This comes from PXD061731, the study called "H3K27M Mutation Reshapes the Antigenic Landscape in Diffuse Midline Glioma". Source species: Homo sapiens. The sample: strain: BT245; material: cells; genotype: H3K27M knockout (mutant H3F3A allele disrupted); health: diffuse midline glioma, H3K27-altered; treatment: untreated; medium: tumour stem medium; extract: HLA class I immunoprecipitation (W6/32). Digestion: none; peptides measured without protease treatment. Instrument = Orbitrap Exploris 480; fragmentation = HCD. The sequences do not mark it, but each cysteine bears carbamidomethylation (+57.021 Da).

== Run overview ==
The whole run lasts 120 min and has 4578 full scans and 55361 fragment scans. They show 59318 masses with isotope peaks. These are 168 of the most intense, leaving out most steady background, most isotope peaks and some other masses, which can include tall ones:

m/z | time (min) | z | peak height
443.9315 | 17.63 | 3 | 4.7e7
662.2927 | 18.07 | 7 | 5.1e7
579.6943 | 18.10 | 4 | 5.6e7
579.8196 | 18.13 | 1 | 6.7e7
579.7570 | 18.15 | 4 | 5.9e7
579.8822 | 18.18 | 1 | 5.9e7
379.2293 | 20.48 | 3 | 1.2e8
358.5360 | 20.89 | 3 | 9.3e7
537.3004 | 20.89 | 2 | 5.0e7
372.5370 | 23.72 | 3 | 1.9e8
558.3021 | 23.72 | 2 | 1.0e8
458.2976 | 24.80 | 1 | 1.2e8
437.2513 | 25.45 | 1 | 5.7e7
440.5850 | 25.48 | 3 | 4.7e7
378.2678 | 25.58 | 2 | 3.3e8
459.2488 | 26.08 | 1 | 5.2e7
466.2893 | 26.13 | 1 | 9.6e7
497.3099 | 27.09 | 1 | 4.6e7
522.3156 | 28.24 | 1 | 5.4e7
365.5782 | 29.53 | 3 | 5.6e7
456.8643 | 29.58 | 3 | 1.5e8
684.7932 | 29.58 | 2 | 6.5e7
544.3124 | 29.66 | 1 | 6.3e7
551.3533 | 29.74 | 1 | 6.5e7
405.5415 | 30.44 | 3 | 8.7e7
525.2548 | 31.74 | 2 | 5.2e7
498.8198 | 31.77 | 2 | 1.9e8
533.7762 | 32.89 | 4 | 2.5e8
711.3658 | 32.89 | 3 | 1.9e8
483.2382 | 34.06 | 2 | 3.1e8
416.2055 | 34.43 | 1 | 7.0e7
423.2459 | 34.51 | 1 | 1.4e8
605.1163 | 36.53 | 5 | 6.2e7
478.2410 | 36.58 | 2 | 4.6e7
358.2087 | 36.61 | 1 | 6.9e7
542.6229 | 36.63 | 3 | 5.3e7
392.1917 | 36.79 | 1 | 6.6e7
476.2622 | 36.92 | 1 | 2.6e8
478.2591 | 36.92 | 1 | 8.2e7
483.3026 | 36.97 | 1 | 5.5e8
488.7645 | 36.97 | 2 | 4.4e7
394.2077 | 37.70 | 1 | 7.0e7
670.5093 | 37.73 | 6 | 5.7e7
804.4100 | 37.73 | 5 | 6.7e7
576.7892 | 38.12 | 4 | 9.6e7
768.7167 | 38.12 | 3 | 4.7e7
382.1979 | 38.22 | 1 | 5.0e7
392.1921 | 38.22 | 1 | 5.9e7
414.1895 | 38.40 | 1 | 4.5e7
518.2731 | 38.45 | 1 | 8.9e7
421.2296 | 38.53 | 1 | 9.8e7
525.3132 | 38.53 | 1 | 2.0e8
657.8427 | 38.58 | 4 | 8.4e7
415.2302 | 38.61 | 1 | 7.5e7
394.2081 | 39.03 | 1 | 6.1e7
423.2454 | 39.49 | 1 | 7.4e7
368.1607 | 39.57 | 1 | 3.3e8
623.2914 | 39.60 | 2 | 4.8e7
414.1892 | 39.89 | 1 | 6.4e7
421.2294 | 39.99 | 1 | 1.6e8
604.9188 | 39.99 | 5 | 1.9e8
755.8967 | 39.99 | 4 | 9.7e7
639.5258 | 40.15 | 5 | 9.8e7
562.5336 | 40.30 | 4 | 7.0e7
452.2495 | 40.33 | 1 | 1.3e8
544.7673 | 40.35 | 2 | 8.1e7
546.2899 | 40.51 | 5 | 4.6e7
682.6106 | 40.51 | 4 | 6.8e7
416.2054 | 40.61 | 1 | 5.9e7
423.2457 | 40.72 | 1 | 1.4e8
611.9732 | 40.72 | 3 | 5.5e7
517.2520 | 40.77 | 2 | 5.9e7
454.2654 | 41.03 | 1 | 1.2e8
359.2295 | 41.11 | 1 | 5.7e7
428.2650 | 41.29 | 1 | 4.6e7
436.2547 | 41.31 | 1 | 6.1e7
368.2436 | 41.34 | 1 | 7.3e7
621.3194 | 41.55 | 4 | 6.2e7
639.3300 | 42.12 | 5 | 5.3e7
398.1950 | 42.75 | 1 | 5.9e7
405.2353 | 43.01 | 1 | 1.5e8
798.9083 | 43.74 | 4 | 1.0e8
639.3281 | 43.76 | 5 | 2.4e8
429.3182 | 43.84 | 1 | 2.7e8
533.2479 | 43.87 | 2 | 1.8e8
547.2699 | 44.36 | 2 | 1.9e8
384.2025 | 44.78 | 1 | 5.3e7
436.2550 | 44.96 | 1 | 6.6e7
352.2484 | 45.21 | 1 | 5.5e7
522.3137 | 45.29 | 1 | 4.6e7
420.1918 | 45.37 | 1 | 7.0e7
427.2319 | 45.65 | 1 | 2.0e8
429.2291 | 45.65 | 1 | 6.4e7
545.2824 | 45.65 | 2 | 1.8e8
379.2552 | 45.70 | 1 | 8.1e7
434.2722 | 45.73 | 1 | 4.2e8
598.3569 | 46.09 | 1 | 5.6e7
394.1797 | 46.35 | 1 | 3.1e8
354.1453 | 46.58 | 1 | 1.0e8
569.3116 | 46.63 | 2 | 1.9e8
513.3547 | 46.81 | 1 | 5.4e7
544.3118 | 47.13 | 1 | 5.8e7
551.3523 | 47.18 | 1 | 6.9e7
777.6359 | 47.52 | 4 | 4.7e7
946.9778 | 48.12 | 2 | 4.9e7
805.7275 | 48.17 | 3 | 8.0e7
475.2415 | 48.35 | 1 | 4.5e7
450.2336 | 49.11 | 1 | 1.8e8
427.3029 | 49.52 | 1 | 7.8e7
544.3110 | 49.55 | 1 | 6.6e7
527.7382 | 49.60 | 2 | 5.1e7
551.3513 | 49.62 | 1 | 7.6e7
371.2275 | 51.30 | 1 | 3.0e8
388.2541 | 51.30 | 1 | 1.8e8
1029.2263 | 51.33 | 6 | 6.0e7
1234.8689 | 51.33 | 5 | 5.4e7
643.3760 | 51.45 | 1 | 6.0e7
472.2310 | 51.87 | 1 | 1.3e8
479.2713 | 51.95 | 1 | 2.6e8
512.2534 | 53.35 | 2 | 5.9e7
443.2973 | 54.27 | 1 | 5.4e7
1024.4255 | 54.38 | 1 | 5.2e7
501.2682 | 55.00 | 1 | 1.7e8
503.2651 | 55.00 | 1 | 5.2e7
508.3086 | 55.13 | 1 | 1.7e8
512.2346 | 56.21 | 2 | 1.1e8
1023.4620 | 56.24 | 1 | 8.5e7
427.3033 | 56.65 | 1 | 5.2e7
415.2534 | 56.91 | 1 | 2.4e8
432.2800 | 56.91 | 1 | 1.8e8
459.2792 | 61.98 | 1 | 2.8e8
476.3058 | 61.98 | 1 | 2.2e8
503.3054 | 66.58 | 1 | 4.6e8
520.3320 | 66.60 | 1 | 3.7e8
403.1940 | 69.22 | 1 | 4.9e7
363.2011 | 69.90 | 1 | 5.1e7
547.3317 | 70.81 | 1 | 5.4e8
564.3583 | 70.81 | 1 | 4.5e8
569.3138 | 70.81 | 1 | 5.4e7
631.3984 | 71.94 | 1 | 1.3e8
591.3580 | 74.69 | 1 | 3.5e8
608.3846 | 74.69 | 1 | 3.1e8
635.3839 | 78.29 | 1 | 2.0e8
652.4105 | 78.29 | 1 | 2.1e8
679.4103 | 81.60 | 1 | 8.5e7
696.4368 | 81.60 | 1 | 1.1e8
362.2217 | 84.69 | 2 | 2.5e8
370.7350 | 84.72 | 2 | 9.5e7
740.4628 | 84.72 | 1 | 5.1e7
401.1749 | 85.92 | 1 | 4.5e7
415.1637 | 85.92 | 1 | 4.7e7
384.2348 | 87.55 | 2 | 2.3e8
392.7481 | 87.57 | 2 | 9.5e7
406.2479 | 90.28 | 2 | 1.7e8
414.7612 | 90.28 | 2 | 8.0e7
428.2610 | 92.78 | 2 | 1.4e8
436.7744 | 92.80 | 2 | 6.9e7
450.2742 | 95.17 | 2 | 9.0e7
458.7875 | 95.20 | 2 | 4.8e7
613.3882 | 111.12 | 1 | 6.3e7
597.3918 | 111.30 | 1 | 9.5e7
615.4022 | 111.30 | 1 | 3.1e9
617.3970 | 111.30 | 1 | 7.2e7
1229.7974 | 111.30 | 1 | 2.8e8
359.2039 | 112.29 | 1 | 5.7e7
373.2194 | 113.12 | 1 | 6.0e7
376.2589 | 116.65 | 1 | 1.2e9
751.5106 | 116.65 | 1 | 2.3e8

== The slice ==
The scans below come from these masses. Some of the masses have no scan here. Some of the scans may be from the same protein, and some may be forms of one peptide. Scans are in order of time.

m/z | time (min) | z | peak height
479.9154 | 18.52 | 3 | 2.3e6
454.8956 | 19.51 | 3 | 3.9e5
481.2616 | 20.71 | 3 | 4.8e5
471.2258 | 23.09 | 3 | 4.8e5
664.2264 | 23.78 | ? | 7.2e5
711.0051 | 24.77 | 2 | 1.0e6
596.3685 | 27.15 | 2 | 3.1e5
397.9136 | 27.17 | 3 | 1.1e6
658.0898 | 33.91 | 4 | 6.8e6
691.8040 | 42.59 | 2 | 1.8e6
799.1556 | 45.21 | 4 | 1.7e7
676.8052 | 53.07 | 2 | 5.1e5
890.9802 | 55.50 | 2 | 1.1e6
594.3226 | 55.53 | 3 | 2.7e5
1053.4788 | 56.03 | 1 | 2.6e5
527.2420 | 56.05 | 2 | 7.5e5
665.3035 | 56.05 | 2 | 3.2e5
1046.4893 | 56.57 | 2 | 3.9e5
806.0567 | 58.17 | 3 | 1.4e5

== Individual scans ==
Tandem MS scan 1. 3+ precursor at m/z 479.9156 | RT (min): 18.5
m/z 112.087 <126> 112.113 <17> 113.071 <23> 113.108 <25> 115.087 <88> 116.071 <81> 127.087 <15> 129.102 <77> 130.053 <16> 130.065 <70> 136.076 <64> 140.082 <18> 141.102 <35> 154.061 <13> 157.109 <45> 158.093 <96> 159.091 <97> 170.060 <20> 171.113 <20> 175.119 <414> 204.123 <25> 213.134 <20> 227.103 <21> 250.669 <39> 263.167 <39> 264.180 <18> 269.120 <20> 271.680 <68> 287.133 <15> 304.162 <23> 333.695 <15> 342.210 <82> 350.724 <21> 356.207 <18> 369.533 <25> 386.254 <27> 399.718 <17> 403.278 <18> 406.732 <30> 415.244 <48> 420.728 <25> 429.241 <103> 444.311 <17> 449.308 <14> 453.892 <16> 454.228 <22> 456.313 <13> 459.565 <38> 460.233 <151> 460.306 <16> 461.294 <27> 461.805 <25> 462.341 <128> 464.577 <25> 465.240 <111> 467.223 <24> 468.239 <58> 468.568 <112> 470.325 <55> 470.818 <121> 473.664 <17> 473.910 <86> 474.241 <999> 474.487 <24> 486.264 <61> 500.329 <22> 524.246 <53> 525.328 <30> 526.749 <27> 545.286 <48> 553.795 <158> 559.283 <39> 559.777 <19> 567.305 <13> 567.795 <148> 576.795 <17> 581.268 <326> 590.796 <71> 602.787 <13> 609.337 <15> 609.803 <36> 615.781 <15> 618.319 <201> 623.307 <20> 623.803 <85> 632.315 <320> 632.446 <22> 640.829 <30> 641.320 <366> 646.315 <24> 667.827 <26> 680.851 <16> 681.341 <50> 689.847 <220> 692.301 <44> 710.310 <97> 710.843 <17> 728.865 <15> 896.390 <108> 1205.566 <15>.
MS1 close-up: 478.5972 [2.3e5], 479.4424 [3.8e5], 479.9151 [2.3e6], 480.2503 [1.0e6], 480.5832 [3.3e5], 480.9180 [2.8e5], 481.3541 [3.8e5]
Proposed peptide: RTKRWEGGYER (prob. 99%)
Protein: General transcription factor IIH subunit 2-like protein (GTF2H2C, Q6P1K8) (or a close relative)
Identified fragments: 112.09 imm. R-NH3; 136.08 imm. Y; 157.11 y1-H2O; 158.09 y1-NH3; 159.09 imm. W; 175.12 y1; 263.17 b4-NH3 2+; 271.68 b4 2+; 287.13 y2-NH3; 304.16 y2; 356.21 b5-NH3 2+; 386.25 b3; 420.73 b6-NH3 2+; 429.24 b6 2+; 467.22 y3; 473.91 precursor-H2O 3+; 474.24 precursor-NH3 3+; 486.26 b8 2+; 524.25 y4; 525.33 b4-NH3; 526.75 y8 2+; 559.28 b9-NH3 2+; 567.80 b9 2+; 581.27 y5; 590.80 y9 2+; 623.31 b10-H2O 2+; 623.80 b10-NH3 2+; 632.32 b10 2+; 641.32 y10 2+; 692.30 y6-H2O; 710.31 y6; 896.39 y7

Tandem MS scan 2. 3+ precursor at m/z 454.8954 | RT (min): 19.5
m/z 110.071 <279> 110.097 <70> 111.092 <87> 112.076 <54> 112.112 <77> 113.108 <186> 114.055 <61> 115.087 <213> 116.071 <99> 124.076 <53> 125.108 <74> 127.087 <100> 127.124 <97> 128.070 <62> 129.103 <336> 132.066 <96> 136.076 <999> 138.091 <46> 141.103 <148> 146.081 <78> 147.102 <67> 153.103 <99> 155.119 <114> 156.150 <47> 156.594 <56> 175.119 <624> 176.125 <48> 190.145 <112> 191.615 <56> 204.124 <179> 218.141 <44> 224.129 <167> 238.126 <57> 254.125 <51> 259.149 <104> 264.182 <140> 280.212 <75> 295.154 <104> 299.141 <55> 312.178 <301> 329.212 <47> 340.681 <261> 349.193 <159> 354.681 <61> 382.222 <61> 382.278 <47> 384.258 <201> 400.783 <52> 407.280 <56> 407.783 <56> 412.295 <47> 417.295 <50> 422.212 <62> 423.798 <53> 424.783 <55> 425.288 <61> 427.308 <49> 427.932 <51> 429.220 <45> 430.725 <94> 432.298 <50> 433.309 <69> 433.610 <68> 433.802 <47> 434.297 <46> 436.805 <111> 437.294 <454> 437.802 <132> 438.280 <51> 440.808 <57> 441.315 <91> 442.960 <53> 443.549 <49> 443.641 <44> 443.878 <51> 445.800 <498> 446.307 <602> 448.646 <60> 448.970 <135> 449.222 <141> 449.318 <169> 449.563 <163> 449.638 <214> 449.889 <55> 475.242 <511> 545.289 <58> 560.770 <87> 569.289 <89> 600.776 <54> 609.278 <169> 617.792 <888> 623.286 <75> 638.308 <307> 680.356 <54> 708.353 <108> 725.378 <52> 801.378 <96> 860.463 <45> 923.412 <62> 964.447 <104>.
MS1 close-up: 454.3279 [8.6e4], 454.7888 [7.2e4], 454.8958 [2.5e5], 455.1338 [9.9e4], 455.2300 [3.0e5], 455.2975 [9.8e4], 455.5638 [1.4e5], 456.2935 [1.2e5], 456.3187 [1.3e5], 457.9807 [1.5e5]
Proposed peptide: KNRYYYYHR (prob. 99%)
Protein: NADH dehydrogenase [ubiquinone] 1 beta subcomplex subunit 10 (NDUFB10, O96000)
Identified fragments: 110.07 imm. H; 136.08 imm. Y; 156.59 y2 2+; 175.12 y1; 176.13 y1 isotope; 191.62 b3-NH3 2+; 238.13 y3 2+; 295.15 y2-NH3; 312.18 y2; 354.68 b5-NH3 2+; 382.22 b3-NH3; 449.22 precursor-NH3 3+; 475.24 y3; 545.29 b4-NH3; 560.77 y7 2+; 609.28 y8-NH3 2+; 617.79 y8 2+; 638.31 y4; 708.35 b5-NH3; 725.38 b5; 801.38 y5; 964.45 y6

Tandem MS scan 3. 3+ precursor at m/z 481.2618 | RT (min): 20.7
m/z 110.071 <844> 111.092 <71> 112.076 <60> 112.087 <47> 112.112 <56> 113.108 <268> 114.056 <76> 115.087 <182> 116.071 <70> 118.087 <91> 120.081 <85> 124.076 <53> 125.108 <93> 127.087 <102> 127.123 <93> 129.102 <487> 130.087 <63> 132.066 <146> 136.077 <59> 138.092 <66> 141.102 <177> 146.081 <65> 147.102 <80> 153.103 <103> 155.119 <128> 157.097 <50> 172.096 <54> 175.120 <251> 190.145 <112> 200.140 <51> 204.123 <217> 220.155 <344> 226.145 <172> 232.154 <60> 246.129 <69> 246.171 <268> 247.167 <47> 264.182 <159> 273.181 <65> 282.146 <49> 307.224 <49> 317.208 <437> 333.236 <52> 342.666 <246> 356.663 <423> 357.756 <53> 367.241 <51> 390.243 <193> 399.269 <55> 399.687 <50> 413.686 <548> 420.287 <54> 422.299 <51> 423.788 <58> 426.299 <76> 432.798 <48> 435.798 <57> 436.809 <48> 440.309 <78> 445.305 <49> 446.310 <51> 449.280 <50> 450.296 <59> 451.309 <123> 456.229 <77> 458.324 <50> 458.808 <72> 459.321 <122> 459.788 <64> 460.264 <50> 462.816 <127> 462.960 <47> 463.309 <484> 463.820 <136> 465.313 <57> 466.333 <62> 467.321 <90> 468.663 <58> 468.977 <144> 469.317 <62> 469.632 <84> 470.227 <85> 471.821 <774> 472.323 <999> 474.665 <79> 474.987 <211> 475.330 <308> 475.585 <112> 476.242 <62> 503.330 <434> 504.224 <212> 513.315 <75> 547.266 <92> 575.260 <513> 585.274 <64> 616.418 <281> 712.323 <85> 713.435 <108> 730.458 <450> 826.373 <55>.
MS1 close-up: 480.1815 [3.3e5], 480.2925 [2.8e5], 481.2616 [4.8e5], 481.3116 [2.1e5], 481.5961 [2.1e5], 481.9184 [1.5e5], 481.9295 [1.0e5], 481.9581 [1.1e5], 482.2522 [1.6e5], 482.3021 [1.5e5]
Proposed peptide: RSMEAHNILSKR (prob. 99%)
Protein: RNA polymerase II subunit A C-terminal domain phosphatase SSU72 (SSU72, Q9NP77)
Identified fragments: 110.07 imm. H; 112.09 imm. R-NH3; 175.12 y1; 356.66 b6 2+; 390.24 y3; 413.69 b7 2+; 470.23 b8 2+; 475.59 precursor-NH3 3+; 503.33 y4; 504.22 b4; 547.27 a5; 575.26 b5; 616.42 y5; 712.32 b6; 713.44 y6-NH3; 730.46 y6; 826.37 b7

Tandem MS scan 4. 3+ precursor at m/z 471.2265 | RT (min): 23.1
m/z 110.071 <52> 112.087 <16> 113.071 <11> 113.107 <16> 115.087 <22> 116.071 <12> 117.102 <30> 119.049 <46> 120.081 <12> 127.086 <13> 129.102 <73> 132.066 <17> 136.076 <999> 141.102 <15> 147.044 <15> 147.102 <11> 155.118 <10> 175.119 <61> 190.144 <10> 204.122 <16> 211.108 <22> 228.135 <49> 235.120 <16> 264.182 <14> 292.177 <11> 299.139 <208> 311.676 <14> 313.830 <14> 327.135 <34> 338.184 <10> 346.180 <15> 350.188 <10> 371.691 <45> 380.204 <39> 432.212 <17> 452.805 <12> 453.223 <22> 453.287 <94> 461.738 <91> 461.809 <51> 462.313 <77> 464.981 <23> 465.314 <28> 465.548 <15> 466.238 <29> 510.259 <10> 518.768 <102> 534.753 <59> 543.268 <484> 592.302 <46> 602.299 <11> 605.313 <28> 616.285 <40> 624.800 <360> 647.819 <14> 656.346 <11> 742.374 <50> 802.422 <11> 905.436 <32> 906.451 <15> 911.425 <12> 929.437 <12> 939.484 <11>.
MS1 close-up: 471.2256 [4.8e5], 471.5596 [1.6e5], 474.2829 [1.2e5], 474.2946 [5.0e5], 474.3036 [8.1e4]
Proposed peptide: YYYYHRQYR (prob. 99%)
Protein: NADH dehydrogenase [ubiquinone] 1 beta subcomplex subunit 10 (NDUFB10, O96000)
Identified fragments: 110.07 imm. H; 112.09 imm. R-NH3; 136.08 imm. Y; 175.12 y1; 299.14 a2; 311.68 y4 2+; 327.14 b2; 338.18 y2; 371.69 y5-NH3 2+; 380.20 y5 2+; 453.22 y6-NH3 2+; 461.74 y6 2+; 465.55 precursor-NH3 3+; 466.24 y3; 534.75 y7-NH3 2+; 543.27 y7 2+; 605.31 y4-NH3; 616.29 y8-NH3 2+; 624.80 y8 2+; 742.37 y5-NH3; 905.44 y6-NH3

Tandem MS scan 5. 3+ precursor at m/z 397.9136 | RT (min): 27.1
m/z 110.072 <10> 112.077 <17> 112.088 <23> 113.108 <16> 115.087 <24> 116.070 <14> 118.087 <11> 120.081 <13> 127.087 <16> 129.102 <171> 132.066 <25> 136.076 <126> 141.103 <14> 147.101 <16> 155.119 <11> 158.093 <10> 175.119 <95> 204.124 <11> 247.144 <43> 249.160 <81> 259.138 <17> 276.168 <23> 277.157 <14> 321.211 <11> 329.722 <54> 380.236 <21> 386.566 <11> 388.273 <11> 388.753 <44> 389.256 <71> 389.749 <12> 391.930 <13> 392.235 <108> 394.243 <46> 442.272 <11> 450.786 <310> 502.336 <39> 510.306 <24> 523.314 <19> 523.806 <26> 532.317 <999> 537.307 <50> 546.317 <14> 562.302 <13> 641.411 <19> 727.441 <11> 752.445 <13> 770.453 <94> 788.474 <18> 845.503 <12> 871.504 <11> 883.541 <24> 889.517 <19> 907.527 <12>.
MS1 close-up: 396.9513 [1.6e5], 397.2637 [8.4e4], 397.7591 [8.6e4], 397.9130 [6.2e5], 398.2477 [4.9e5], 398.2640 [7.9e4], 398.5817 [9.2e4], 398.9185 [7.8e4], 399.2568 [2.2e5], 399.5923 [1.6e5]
Proposed peptide: KYIERIITR (prob. 99%)
Protein: Protein ecdysoneless homolog (ECD, O95905)
Identified fragments: 112.09 imm. R-NH3; 136.08 imm. Y; 158.09 y1-NH3; 175.12 y1; 249.16 YI-CO internal; 259.14 y2-NH3; 276.17 y2; 277.16 YI internal; 321.21 y5-NH3 2+; 329.72 y5 2+; 389.26 y3; 392.24 precursor-NH3 3+; 394.24 y6 2+; 442.27 y7-NH3 2+; 450.79 y7 2+; 502.34 y4; 523.31 y8-H2O 2+; 523.81 y8-NH3 2+; 532.32 y8 2+; 562.30 YIER internal; 641.41 y5-NH3; 770.45 y6-NH3; 883.54 y7-NH3

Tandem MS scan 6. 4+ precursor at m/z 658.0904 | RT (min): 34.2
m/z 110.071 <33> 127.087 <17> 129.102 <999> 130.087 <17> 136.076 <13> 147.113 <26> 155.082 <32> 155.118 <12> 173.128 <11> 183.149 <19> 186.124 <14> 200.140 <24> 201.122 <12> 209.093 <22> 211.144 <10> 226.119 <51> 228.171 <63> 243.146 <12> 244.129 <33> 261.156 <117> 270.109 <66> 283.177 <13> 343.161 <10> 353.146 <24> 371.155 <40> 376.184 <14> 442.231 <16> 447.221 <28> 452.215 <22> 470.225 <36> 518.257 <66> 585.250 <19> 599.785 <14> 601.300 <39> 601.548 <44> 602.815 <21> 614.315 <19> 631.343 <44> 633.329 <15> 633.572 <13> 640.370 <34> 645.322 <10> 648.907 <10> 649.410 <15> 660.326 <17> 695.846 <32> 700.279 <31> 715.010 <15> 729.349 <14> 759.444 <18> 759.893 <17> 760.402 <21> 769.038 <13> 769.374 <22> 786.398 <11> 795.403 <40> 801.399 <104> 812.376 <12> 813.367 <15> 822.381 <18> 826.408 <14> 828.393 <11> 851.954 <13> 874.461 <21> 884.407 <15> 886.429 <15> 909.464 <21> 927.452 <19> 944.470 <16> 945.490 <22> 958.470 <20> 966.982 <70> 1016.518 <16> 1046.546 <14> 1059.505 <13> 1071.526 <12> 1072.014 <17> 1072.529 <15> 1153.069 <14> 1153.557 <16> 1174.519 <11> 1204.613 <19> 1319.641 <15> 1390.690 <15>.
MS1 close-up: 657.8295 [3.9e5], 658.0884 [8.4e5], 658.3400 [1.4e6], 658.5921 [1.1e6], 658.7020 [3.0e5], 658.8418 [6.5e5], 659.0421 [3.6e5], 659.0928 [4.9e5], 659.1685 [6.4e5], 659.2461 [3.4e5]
Proposed peptide: unknown

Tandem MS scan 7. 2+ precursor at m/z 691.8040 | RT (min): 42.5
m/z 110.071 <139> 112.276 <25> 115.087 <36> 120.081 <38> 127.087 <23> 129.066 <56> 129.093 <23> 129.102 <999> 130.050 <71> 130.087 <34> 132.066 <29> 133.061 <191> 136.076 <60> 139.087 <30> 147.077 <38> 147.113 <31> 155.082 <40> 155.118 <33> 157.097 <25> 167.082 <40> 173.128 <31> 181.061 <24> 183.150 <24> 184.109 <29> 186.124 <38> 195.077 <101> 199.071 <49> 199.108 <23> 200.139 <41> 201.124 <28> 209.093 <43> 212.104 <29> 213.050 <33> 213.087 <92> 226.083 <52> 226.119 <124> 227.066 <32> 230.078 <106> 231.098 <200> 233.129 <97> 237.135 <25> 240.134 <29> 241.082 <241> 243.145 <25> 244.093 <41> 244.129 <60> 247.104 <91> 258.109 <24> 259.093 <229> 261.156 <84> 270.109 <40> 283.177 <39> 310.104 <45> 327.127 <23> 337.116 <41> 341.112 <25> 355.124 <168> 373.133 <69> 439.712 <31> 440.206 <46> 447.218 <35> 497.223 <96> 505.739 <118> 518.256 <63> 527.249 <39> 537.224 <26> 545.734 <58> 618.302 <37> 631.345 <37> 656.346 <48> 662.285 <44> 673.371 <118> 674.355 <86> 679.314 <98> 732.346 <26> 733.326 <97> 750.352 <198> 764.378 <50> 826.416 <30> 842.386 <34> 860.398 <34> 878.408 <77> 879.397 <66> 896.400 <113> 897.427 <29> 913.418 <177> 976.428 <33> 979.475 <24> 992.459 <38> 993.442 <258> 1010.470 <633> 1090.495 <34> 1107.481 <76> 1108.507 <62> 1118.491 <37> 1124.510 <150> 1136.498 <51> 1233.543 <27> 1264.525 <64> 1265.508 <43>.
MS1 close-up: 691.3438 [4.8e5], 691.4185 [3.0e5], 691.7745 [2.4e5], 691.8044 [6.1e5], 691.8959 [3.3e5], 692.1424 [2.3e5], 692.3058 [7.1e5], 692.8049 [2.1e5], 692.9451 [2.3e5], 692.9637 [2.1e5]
Proposed peptide: EENPYARFENN (prob. 99%)
Protein: Pituitary tumor-transforming gene 1 protein-interacting protein (PTTG1IP, P53801)
Identified fragments: 120.08 imm. F; 133.06 y1; 136.08 imm. Y; 184.11 NP-CO internal; 212.10 NP internal; 226.08 EN-H2O internal; 230.08 y2-NH3; 231.10 a2; 241.08 b2-H2O; 244.09 EN internal; 247.10 y2; 259.09 b2; 355.12 b3-H2O; 373.13 b3; 497.22 y8-NH3 2+; 505.74 y8 2+; 662.29 y5-NH3; 679.31 y5; 732.35 y6-H2O; 733.33 y6-NH3; 750.35 y6; 764.38 PYARFE internal; 842.39 b7-H2O; 860.40 b7; 913.42 y7; 992.46 y8-H2O; 993.44 y8-NH3; 1010.47 y8; 1107.48 y9-NH3; 1108.51 a9; 1118.49 b9-H2O; 1124.51 y9; 1136.50 b9

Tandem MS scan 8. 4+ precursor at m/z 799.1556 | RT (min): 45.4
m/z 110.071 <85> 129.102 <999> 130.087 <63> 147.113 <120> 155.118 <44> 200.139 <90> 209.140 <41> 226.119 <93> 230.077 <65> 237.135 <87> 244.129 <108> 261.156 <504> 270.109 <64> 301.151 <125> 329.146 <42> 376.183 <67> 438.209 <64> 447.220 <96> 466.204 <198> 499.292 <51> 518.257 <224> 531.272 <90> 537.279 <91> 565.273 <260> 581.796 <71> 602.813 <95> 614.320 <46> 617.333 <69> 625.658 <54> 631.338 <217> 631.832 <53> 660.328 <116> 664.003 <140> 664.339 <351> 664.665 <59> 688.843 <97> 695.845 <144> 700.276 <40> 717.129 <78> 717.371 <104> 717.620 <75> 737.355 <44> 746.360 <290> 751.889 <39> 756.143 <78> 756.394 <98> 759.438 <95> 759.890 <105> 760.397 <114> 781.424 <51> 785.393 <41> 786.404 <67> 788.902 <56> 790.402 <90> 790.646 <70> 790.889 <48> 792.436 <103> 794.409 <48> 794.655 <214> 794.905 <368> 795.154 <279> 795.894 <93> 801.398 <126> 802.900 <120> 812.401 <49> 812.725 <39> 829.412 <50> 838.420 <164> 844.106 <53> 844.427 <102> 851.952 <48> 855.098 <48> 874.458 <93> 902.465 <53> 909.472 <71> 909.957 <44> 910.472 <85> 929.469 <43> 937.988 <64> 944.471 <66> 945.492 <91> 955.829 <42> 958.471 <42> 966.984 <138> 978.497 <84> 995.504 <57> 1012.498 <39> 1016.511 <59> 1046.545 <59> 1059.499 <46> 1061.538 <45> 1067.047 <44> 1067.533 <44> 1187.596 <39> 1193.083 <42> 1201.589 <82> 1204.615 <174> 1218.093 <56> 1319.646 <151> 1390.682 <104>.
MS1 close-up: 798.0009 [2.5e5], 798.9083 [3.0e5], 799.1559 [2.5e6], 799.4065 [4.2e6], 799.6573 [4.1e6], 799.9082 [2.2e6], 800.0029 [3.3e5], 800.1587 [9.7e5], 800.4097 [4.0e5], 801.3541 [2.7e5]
Proposed peptide: no confident match

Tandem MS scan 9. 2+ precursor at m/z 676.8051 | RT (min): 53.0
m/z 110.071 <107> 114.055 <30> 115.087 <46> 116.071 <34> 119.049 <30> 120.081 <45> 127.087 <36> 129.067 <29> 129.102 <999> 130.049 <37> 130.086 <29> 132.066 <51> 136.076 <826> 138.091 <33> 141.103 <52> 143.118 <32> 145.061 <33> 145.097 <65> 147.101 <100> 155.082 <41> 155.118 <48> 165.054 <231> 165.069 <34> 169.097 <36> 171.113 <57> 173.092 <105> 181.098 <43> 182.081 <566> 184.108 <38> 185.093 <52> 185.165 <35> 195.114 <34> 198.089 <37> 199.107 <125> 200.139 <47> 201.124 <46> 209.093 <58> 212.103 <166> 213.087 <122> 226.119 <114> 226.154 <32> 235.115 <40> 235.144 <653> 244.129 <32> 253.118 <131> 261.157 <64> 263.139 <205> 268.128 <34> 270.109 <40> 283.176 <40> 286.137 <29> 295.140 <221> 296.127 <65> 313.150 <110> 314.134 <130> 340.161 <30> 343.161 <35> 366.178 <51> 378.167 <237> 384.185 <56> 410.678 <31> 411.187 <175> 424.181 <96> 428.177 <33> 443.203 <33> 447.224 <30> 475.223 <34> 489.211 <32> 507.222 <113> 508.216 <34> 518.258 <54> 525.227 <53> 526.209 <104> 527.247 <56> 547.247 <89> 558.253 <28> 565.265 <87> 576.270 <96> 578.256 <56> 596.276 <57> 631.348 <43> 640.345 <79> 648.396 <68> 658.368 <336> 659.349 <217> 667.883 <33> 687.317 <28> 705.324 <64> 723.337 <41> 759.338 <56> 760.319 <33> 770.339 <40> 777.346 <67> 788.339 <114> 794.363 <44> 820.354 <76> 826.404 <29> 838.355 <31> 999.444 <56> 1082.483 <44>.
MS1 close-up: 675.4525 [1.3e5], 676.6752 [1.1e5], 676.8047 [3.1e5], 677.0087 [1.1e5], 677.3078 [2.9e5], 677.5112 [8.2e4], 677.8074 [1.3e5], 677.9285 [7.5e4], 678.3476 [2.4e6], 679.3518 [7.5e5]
Proposed peptide: YVDPTPDPNTAY (prob. 99%)
Protein: Synaptogyrin-2 (SYNGR2, O43760)
Identified fragments: 136.08 imm. Y; 182.08 y1; 235.14 a2; 253.12 y2; 263.14 b2; 295.14 PNT-H2O internal; 296.13 DPT-H2O internal; 313.15 PNT internal; 314.13 DPT internal; 378.17 b3; 411.19 DPTP internal; 424.18 PDPN internal; 428.18 DPNT internal; 447.22 a4; 475.22 b4; 547.25 y5-H2O; 558.25 b5-H2O; 565.27 y5; 576.27 b5; 759.34 y7-H2O; 760.32 y7-NH3; 770.34 b7-H2O; 777.35 y7; 788.34 b7; 999.44 b9; 1082.48 b10-H2O

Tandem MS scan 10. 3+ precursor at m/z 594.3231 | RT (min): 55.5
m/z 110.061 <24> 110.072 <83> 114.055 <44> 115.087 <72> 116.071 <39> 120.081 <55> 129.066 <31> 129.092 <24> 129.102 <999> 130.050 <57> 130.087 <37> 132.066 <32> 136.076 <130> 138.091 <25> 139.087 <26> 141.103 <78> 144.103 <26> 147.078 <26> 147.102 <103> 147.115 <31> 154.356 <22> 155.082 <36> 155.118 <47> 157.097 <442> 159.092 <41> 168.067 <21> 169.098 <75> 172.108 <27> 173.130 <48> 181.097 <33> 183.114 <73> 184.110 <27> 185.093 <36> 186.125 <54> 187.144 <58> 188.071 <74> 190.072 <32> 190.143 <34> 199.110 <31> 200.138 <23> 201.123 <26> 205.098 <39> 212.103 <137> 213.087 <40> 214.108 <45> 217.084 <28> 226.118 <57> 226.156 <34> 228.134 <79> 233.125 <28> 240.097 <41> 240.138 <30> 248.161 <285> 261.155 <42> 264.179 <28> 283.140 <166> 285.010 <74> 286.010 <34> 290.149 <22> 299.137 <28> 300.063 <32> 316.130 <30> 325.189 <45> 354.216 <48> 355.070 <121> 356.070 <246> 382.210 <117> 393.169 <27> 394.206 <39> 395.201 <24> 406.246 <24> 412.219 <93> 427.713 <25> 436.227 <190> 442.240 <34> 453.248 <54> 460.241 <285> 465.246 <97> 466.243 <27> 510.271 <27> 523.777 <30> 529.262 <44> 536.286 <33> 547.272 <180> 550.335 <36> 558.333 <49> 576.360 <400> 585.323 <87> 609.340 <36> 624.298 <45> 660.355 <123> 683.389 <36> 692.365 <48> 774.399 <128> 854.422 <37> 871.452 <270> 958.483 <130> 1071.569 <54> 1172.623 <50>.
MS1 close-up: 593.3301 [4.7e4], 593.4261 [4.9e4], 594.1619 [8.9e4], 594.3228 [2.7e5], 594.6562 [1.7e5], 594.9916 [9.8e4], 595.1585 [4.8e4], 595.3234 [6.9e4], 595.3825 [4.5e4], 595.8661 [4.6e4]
Proposed peptide: GVAPANVTLSPNLSPDTK (prob. 99%)
Protein: FERM, ARHGEF and pleckstrin domain-containing protein 1 (FARP1, Q9Y4F1)
Identified fragments: 116.07 y2-NH3 2+; 129.10 a2; 130.09 y1-NH3; 139.09 b2-H2O; 141.10 AP-CO internal; 147.12 y1; 157.10 b2; 169.10 AP internal; 173.13 VT-CO internal; 183.11 VT-H2O internal; 184.11 PN-CO internal; 185.09 SP internal; 200.14 a3; 201.12 VT internal; 212.10 PN internal; 213.09 PD internal; 217.08 DT internal; 228.13 b3; 248.16 y2; 283.14 PAN internal; 299.14 SPN internal; 325.19 b4; 382.21 PANV internal; 412.22 LSPN internal; 427.71 y8-NH3 2+; 436.23 y8 2+; 460.24 y4; 510.27 b6; 529.26 y5-H2O; 536.29 y10 2+; 547.27 y5; 609.34 b7; 624.30 PNLSPD internal; 660.36 y6; 692.37 b8-H2O; 774.40 y7; 854.42 y8-NH3; 871.45 y8; 958.48 y9; 1071.57 y10; 1172.62 y11

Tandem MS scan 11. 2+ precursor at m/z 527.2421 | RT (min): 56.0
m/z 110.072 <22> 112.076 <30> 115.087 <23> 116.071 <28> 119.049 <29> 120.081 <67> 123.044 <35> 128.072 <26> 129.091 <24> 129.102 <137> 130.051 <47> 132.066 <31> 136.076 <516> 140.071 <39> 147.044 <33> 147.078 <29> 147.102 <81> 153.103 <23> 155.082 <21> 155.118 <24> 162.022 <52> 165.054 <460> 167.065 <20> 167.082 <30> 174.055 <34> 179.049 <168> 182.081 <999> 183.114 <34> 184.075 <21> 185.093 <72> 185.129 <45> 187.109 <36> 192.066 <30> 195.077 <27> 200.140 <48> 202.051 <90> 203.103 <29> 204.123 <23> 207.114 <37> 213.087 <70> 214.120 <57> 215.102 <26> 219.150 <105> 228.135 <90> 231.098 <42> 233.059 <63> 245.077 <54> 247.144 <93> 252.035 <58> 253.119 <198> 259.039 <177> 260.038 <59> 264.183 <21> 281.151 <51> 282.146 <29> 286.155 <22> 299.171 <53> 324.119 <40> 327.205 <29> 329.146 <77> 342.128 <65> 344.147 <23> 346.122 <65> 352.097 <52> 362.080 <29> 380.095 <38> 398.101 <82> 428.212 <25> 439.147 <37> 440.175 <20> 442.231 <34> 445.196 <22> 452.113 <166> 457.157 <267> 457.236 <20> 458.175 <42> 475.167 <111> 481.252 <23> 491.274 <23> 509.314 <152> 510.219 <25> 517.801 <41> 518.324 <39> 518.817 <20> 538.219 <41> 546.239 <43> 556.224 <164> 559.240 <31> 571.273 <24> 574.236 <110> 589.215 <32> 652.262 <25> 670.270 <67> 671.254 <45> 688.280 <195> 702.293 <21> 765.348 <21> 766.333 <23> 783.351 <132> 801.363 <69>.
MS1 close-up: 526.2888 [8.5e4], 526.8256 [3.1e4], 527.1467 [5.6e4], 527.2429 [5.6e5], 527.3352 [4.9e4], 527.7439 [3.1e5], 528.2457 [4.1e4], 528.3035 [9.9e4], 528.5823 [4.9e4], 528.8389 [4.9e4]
Proposed peptide: ETEDVNLAY (prob. 99%)
Protein: General transcription factor IIE subunit 1 (GTF2E1, P29083)
Identified fragments: 136.08 imm. Y; 182.08 y1; 185.13 LA internal; 187.11 DV-CO internal; 200.14 NL-CO internal; 203.10 a2; 213.09 b2-H2O; 214.12 VN internal; 215.10 DV internal; 228.14 NL internal; 231.10 b2; 245.08 ED internal; 253.12 y2; 299.17 NLA internal; 327.21 VNL internal; 329.15 DVN internal; 342.13 b3-H2O; 344.15 EDV internal; 346.12 TED internal; 442.23 DVNL internal; 445.20 TEDV internal; 457.16 b4-H2O; 475.17 b4; 546.24 a5; 556.22 b5-H2O; 574.24 b5; 670.27 b6-H2O; 671.25 b6-NH3; 688.28 b6; 783.35 b7-H2O; 801.36 b7

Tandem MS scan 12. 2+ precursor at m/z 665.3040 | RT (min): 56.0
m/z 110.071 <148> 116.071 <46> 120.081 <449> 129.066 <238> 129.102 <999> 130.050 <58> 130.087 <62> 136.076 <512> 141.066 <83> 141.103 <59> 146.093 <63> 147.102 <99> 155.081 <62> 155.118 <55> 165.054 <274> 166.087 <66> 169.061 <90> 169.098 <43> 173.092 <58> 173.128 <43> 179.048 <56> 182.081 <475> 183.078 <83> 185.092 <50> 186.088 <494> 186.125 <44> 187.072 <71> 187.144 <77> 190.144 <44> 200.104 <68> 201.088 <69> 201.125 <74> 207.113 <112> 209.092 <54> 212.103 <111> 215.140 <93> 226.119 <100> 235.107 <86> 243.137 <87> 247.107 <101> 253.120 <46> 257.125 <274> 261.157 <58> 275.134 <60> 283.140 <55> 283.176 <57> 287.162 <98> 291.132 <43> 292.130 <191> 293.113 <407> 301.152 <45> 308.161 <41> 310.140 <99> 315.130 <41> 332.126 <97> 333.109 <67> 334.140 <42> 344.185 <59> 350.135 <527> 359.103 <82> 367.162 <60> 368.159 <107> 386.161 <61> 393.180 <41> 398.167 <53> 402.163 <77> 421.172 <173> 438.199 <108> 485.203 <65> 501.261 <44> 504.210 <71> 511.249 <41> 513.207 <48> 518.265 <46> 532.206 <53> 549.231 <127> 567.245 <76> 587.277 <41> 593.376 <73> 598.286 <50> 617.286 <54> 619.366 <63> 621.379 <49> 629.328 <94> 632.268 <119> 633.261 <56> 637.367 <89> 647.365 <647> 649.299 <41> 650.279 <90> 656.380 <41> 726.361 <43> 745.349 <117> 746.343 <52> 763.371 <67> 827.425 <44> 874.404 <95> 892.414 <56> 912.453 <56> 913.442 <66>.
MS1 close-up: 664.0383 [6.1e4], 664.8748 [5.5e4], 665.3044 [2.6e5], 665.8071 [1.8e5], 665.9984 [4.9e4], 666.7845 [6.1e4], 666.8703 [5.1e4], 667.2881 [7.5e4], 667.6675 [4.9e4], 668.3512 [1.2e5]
Proposed peptide: FSDAQTIEAGQY (prob. 99%)
Protein: Probable E3 ubiquitin-protein ligase HERC1 (HERC1, Q15751)
Identified fragments: 120.08 imm. F; 136.08 imm. Y; 182.08 y1; 207.11 a2; 235.11 b2; 257.13 AGQ internal; 283.14 AQT-H2O internal; 292.13 y2-H2O; 293.11 y2-NH3; 301.15 AQT internal; 310.14 y2; 315.13 DAQ internal; 332.13 b3-H2O; 344.19 TIE internal; 350.14 b3; 367.16 y3; 393.18 a4; 402.16 SDAQ internal; 421.17 b4; 438.20 y4; 532.21 b5-NH3; 549.23 b5; 567.25 y5; 632.27 b6-H2O; 650.28 b6; 745.35 b7-H2O; 746.34 b7-NH3; 892.41 b8

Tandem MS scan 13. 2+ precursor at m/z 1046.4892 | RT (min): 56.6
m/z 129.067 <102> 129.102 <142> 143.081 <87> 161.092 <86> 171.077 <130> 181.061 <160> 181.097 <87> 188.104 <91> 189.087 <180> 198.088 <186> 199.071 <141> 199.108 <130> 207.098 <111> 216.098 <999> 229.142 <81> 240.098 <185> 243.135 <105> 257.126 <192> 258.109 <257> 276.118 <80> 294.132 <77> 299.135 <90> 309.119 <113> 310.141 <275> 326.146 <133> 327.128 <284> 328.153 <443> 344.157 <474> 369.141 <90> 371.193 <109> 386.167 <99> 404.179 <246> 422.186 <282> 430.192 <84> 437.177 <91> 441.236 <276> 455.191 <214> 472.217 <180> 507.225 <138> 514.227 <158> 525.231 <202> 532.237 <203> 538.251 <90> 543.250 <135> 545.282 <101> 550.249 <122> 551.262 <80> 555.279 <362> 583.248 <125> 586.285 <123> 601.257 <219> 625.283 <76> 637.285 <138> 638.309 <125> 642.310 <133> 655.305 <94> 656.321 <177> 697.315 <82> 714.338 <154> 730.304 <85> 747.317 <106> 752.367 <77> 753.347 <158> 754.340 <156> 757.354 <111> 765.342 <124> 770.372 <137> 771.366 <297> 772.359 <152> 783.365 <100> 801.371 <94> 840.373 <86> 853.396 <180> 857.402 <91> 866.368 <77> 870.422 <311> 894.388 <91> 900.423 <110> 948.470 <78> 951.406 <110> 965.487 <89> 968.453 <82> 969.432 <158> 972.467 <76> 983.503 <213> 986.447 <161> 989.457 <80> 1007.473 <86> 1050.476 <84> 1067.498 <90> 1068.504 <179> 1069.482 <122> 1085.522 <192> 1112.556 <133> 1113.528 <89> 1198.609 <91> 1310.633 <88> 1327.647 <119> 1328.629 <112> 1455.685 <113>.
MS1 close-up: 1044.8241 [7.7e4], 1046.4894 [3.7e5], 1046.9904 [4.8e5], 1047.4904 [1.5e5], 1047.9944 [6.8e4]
Proposed peptide: SQPTELNSEVLEQSQQSTS (prob. 99%)
Protein: FERM, ARHGEF and pleckstrin domain-containing protein 1 (FARP1, Q9Y4F1)
Identified fragments: 188.10 a2; 189.09 y2-H2O; 198.09 b2-H2O; 199.07 b2-NH3; 207.10 y2; 216.10 b2; 276.12 y3-H2O; 294.13 y3; 310.14 PTE-H2O internal; 326.15 QSQ-H2O internal; 328.15 PTE internal; 344.16 QSQ internal; 371.19 LEQ internal; 404.18 y4-H2O; 422.19 y4; 430.19 NSEV internal; 441.24 PTEL internal; 472.22 QSQQ internal; 525.23 b5-H2O; 532.24 y5-H2O; 543.25 b5; 550.25 y5; 555.28 PTELN internal; 637.29 y6; 638.31 b6-H2O; 642.31 PTELNS internal; 656.32 b6; 747.32 y7-H2O; 752.37 b7-H2O; 753.35 b7-NH3; 765.34 y7; 770.37 b7; 840.37 b8-NH3; 857.40 b8; 894.39 y8; 968.45 b9-H2O; 969.43 b9-NH3; 986.45 b9; 989.46 y9-H2O; 1007.47 y9; 1067.50 b10-H2O; 1068.50 b10-NH3; 1085.52 b10; 1198.61 b11; 1310.63 b12-NH3; 1327.65 b12; 1455.69 b13

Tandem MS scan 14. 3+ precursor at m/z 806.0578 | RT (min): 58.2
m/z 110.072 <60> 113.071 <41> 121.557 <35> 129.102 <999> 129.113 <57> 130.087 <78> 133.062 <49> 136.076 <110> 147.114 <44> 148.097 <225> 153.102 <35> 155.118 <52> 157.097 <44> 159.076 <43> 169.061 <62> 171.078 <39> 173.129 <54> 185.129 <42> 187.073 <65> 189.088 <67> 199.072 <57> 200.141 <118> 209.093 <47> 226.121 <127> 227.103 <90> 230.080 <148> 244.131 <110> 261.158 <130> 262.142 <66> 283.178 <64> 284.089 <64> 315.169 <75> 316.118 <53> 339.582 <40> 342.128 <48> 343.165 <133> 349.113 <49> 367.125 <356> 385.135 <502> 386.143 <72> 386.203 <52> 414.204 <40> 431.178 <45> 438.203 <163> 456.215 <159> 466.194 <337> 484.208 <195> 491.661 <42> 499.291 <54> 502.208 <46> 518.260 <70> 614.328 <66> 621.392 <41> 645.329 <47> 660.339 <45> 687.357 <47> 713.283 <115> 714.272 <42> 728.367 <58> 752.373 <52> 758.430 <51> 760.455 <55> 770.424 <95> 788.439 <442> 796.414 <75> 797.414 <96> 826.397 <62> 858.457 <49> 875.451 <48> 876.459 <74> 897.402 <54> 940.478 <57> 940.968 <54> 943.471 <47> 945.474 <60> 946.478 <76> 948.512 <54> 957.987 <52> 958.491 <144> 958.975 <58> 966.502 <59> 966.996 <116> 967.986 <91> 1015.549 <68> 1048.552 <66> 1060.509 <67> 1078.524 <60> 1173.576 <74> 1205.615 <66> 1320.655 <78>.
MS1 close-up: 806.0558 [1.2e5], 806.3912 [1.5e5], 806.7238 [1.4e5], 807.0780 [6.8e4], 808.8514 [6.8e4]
Proposed peptide: no confident match

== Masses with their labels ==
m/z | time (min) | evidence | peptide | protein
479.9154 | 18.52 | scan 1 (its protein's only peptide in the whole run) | RTKRWEGGYER | GTF2H2C (or a close relative) (rests on one peptide)
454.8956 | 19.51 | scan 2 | KNRYYYYHR | NDUFB10
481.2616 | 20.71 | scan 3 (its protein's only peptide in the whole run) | RSMEAHNILSKR | SSU72 (rests on one peptide)
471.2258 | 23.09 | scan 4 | YYYYHRQYR | NDUFB10
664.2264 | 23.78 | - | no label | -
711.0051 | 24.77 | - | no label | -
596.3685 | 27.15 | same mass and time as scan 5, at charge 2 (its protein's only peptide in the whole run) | KYIERIITR | ECD (rests on one peptide)
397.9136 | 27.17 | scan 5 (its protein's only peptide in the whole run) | KYIERIITR | ECD (rests on one peptide)
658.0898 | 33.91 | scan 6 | no label | -
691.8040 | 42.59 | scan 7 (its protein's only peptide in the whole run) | EENPYARFENN | PTTG1IP (rests on one peptide)
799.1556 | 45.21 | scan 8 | no label | -
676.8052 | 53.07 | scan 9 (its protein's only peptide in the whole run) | YVDPTPDPNTAY | SYNGR2 (rests on one peptide)
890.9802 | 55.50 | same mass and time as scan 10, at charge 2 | GVAPANVTLSPNLSPDTK | FARP1
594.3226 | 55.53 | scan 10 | GVAPANVTLSPNLSPDTK | FARP1
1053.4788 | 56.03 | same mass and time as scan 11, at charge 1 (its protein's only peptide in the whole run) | ETEDVNLAY | GTF2E1 (rests on one peptide)
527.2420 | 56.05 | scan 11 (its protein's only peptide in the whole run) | ETEDVNLAY | GTF2E1 (rests on one peptide)
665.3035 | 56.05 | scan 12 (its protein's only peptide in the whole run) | FSDAQTIEAGQY | HERC1 (rests on one peptide)
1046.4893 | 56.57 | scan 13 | SQPTELNSEVLEQSQQSTS | FARP1
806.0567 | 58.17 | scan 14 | no label | -

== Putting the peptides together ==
- Scans 2 and 4: 2 peptides of NADH dehydrogenase [ubiquinone] 1 beta subcomplex subunit 10 (NDUFB10, O96000). These scans cover residues 52-63 of its 172 residues.
- Scans 10 and 13: 2 peptides of FERM, ARHGEF and pleckstrin domain-containing protein 1 (FARP1, Q9Y4F1). These scans cover residues 376-394 and 490-507 of its 1045 residues.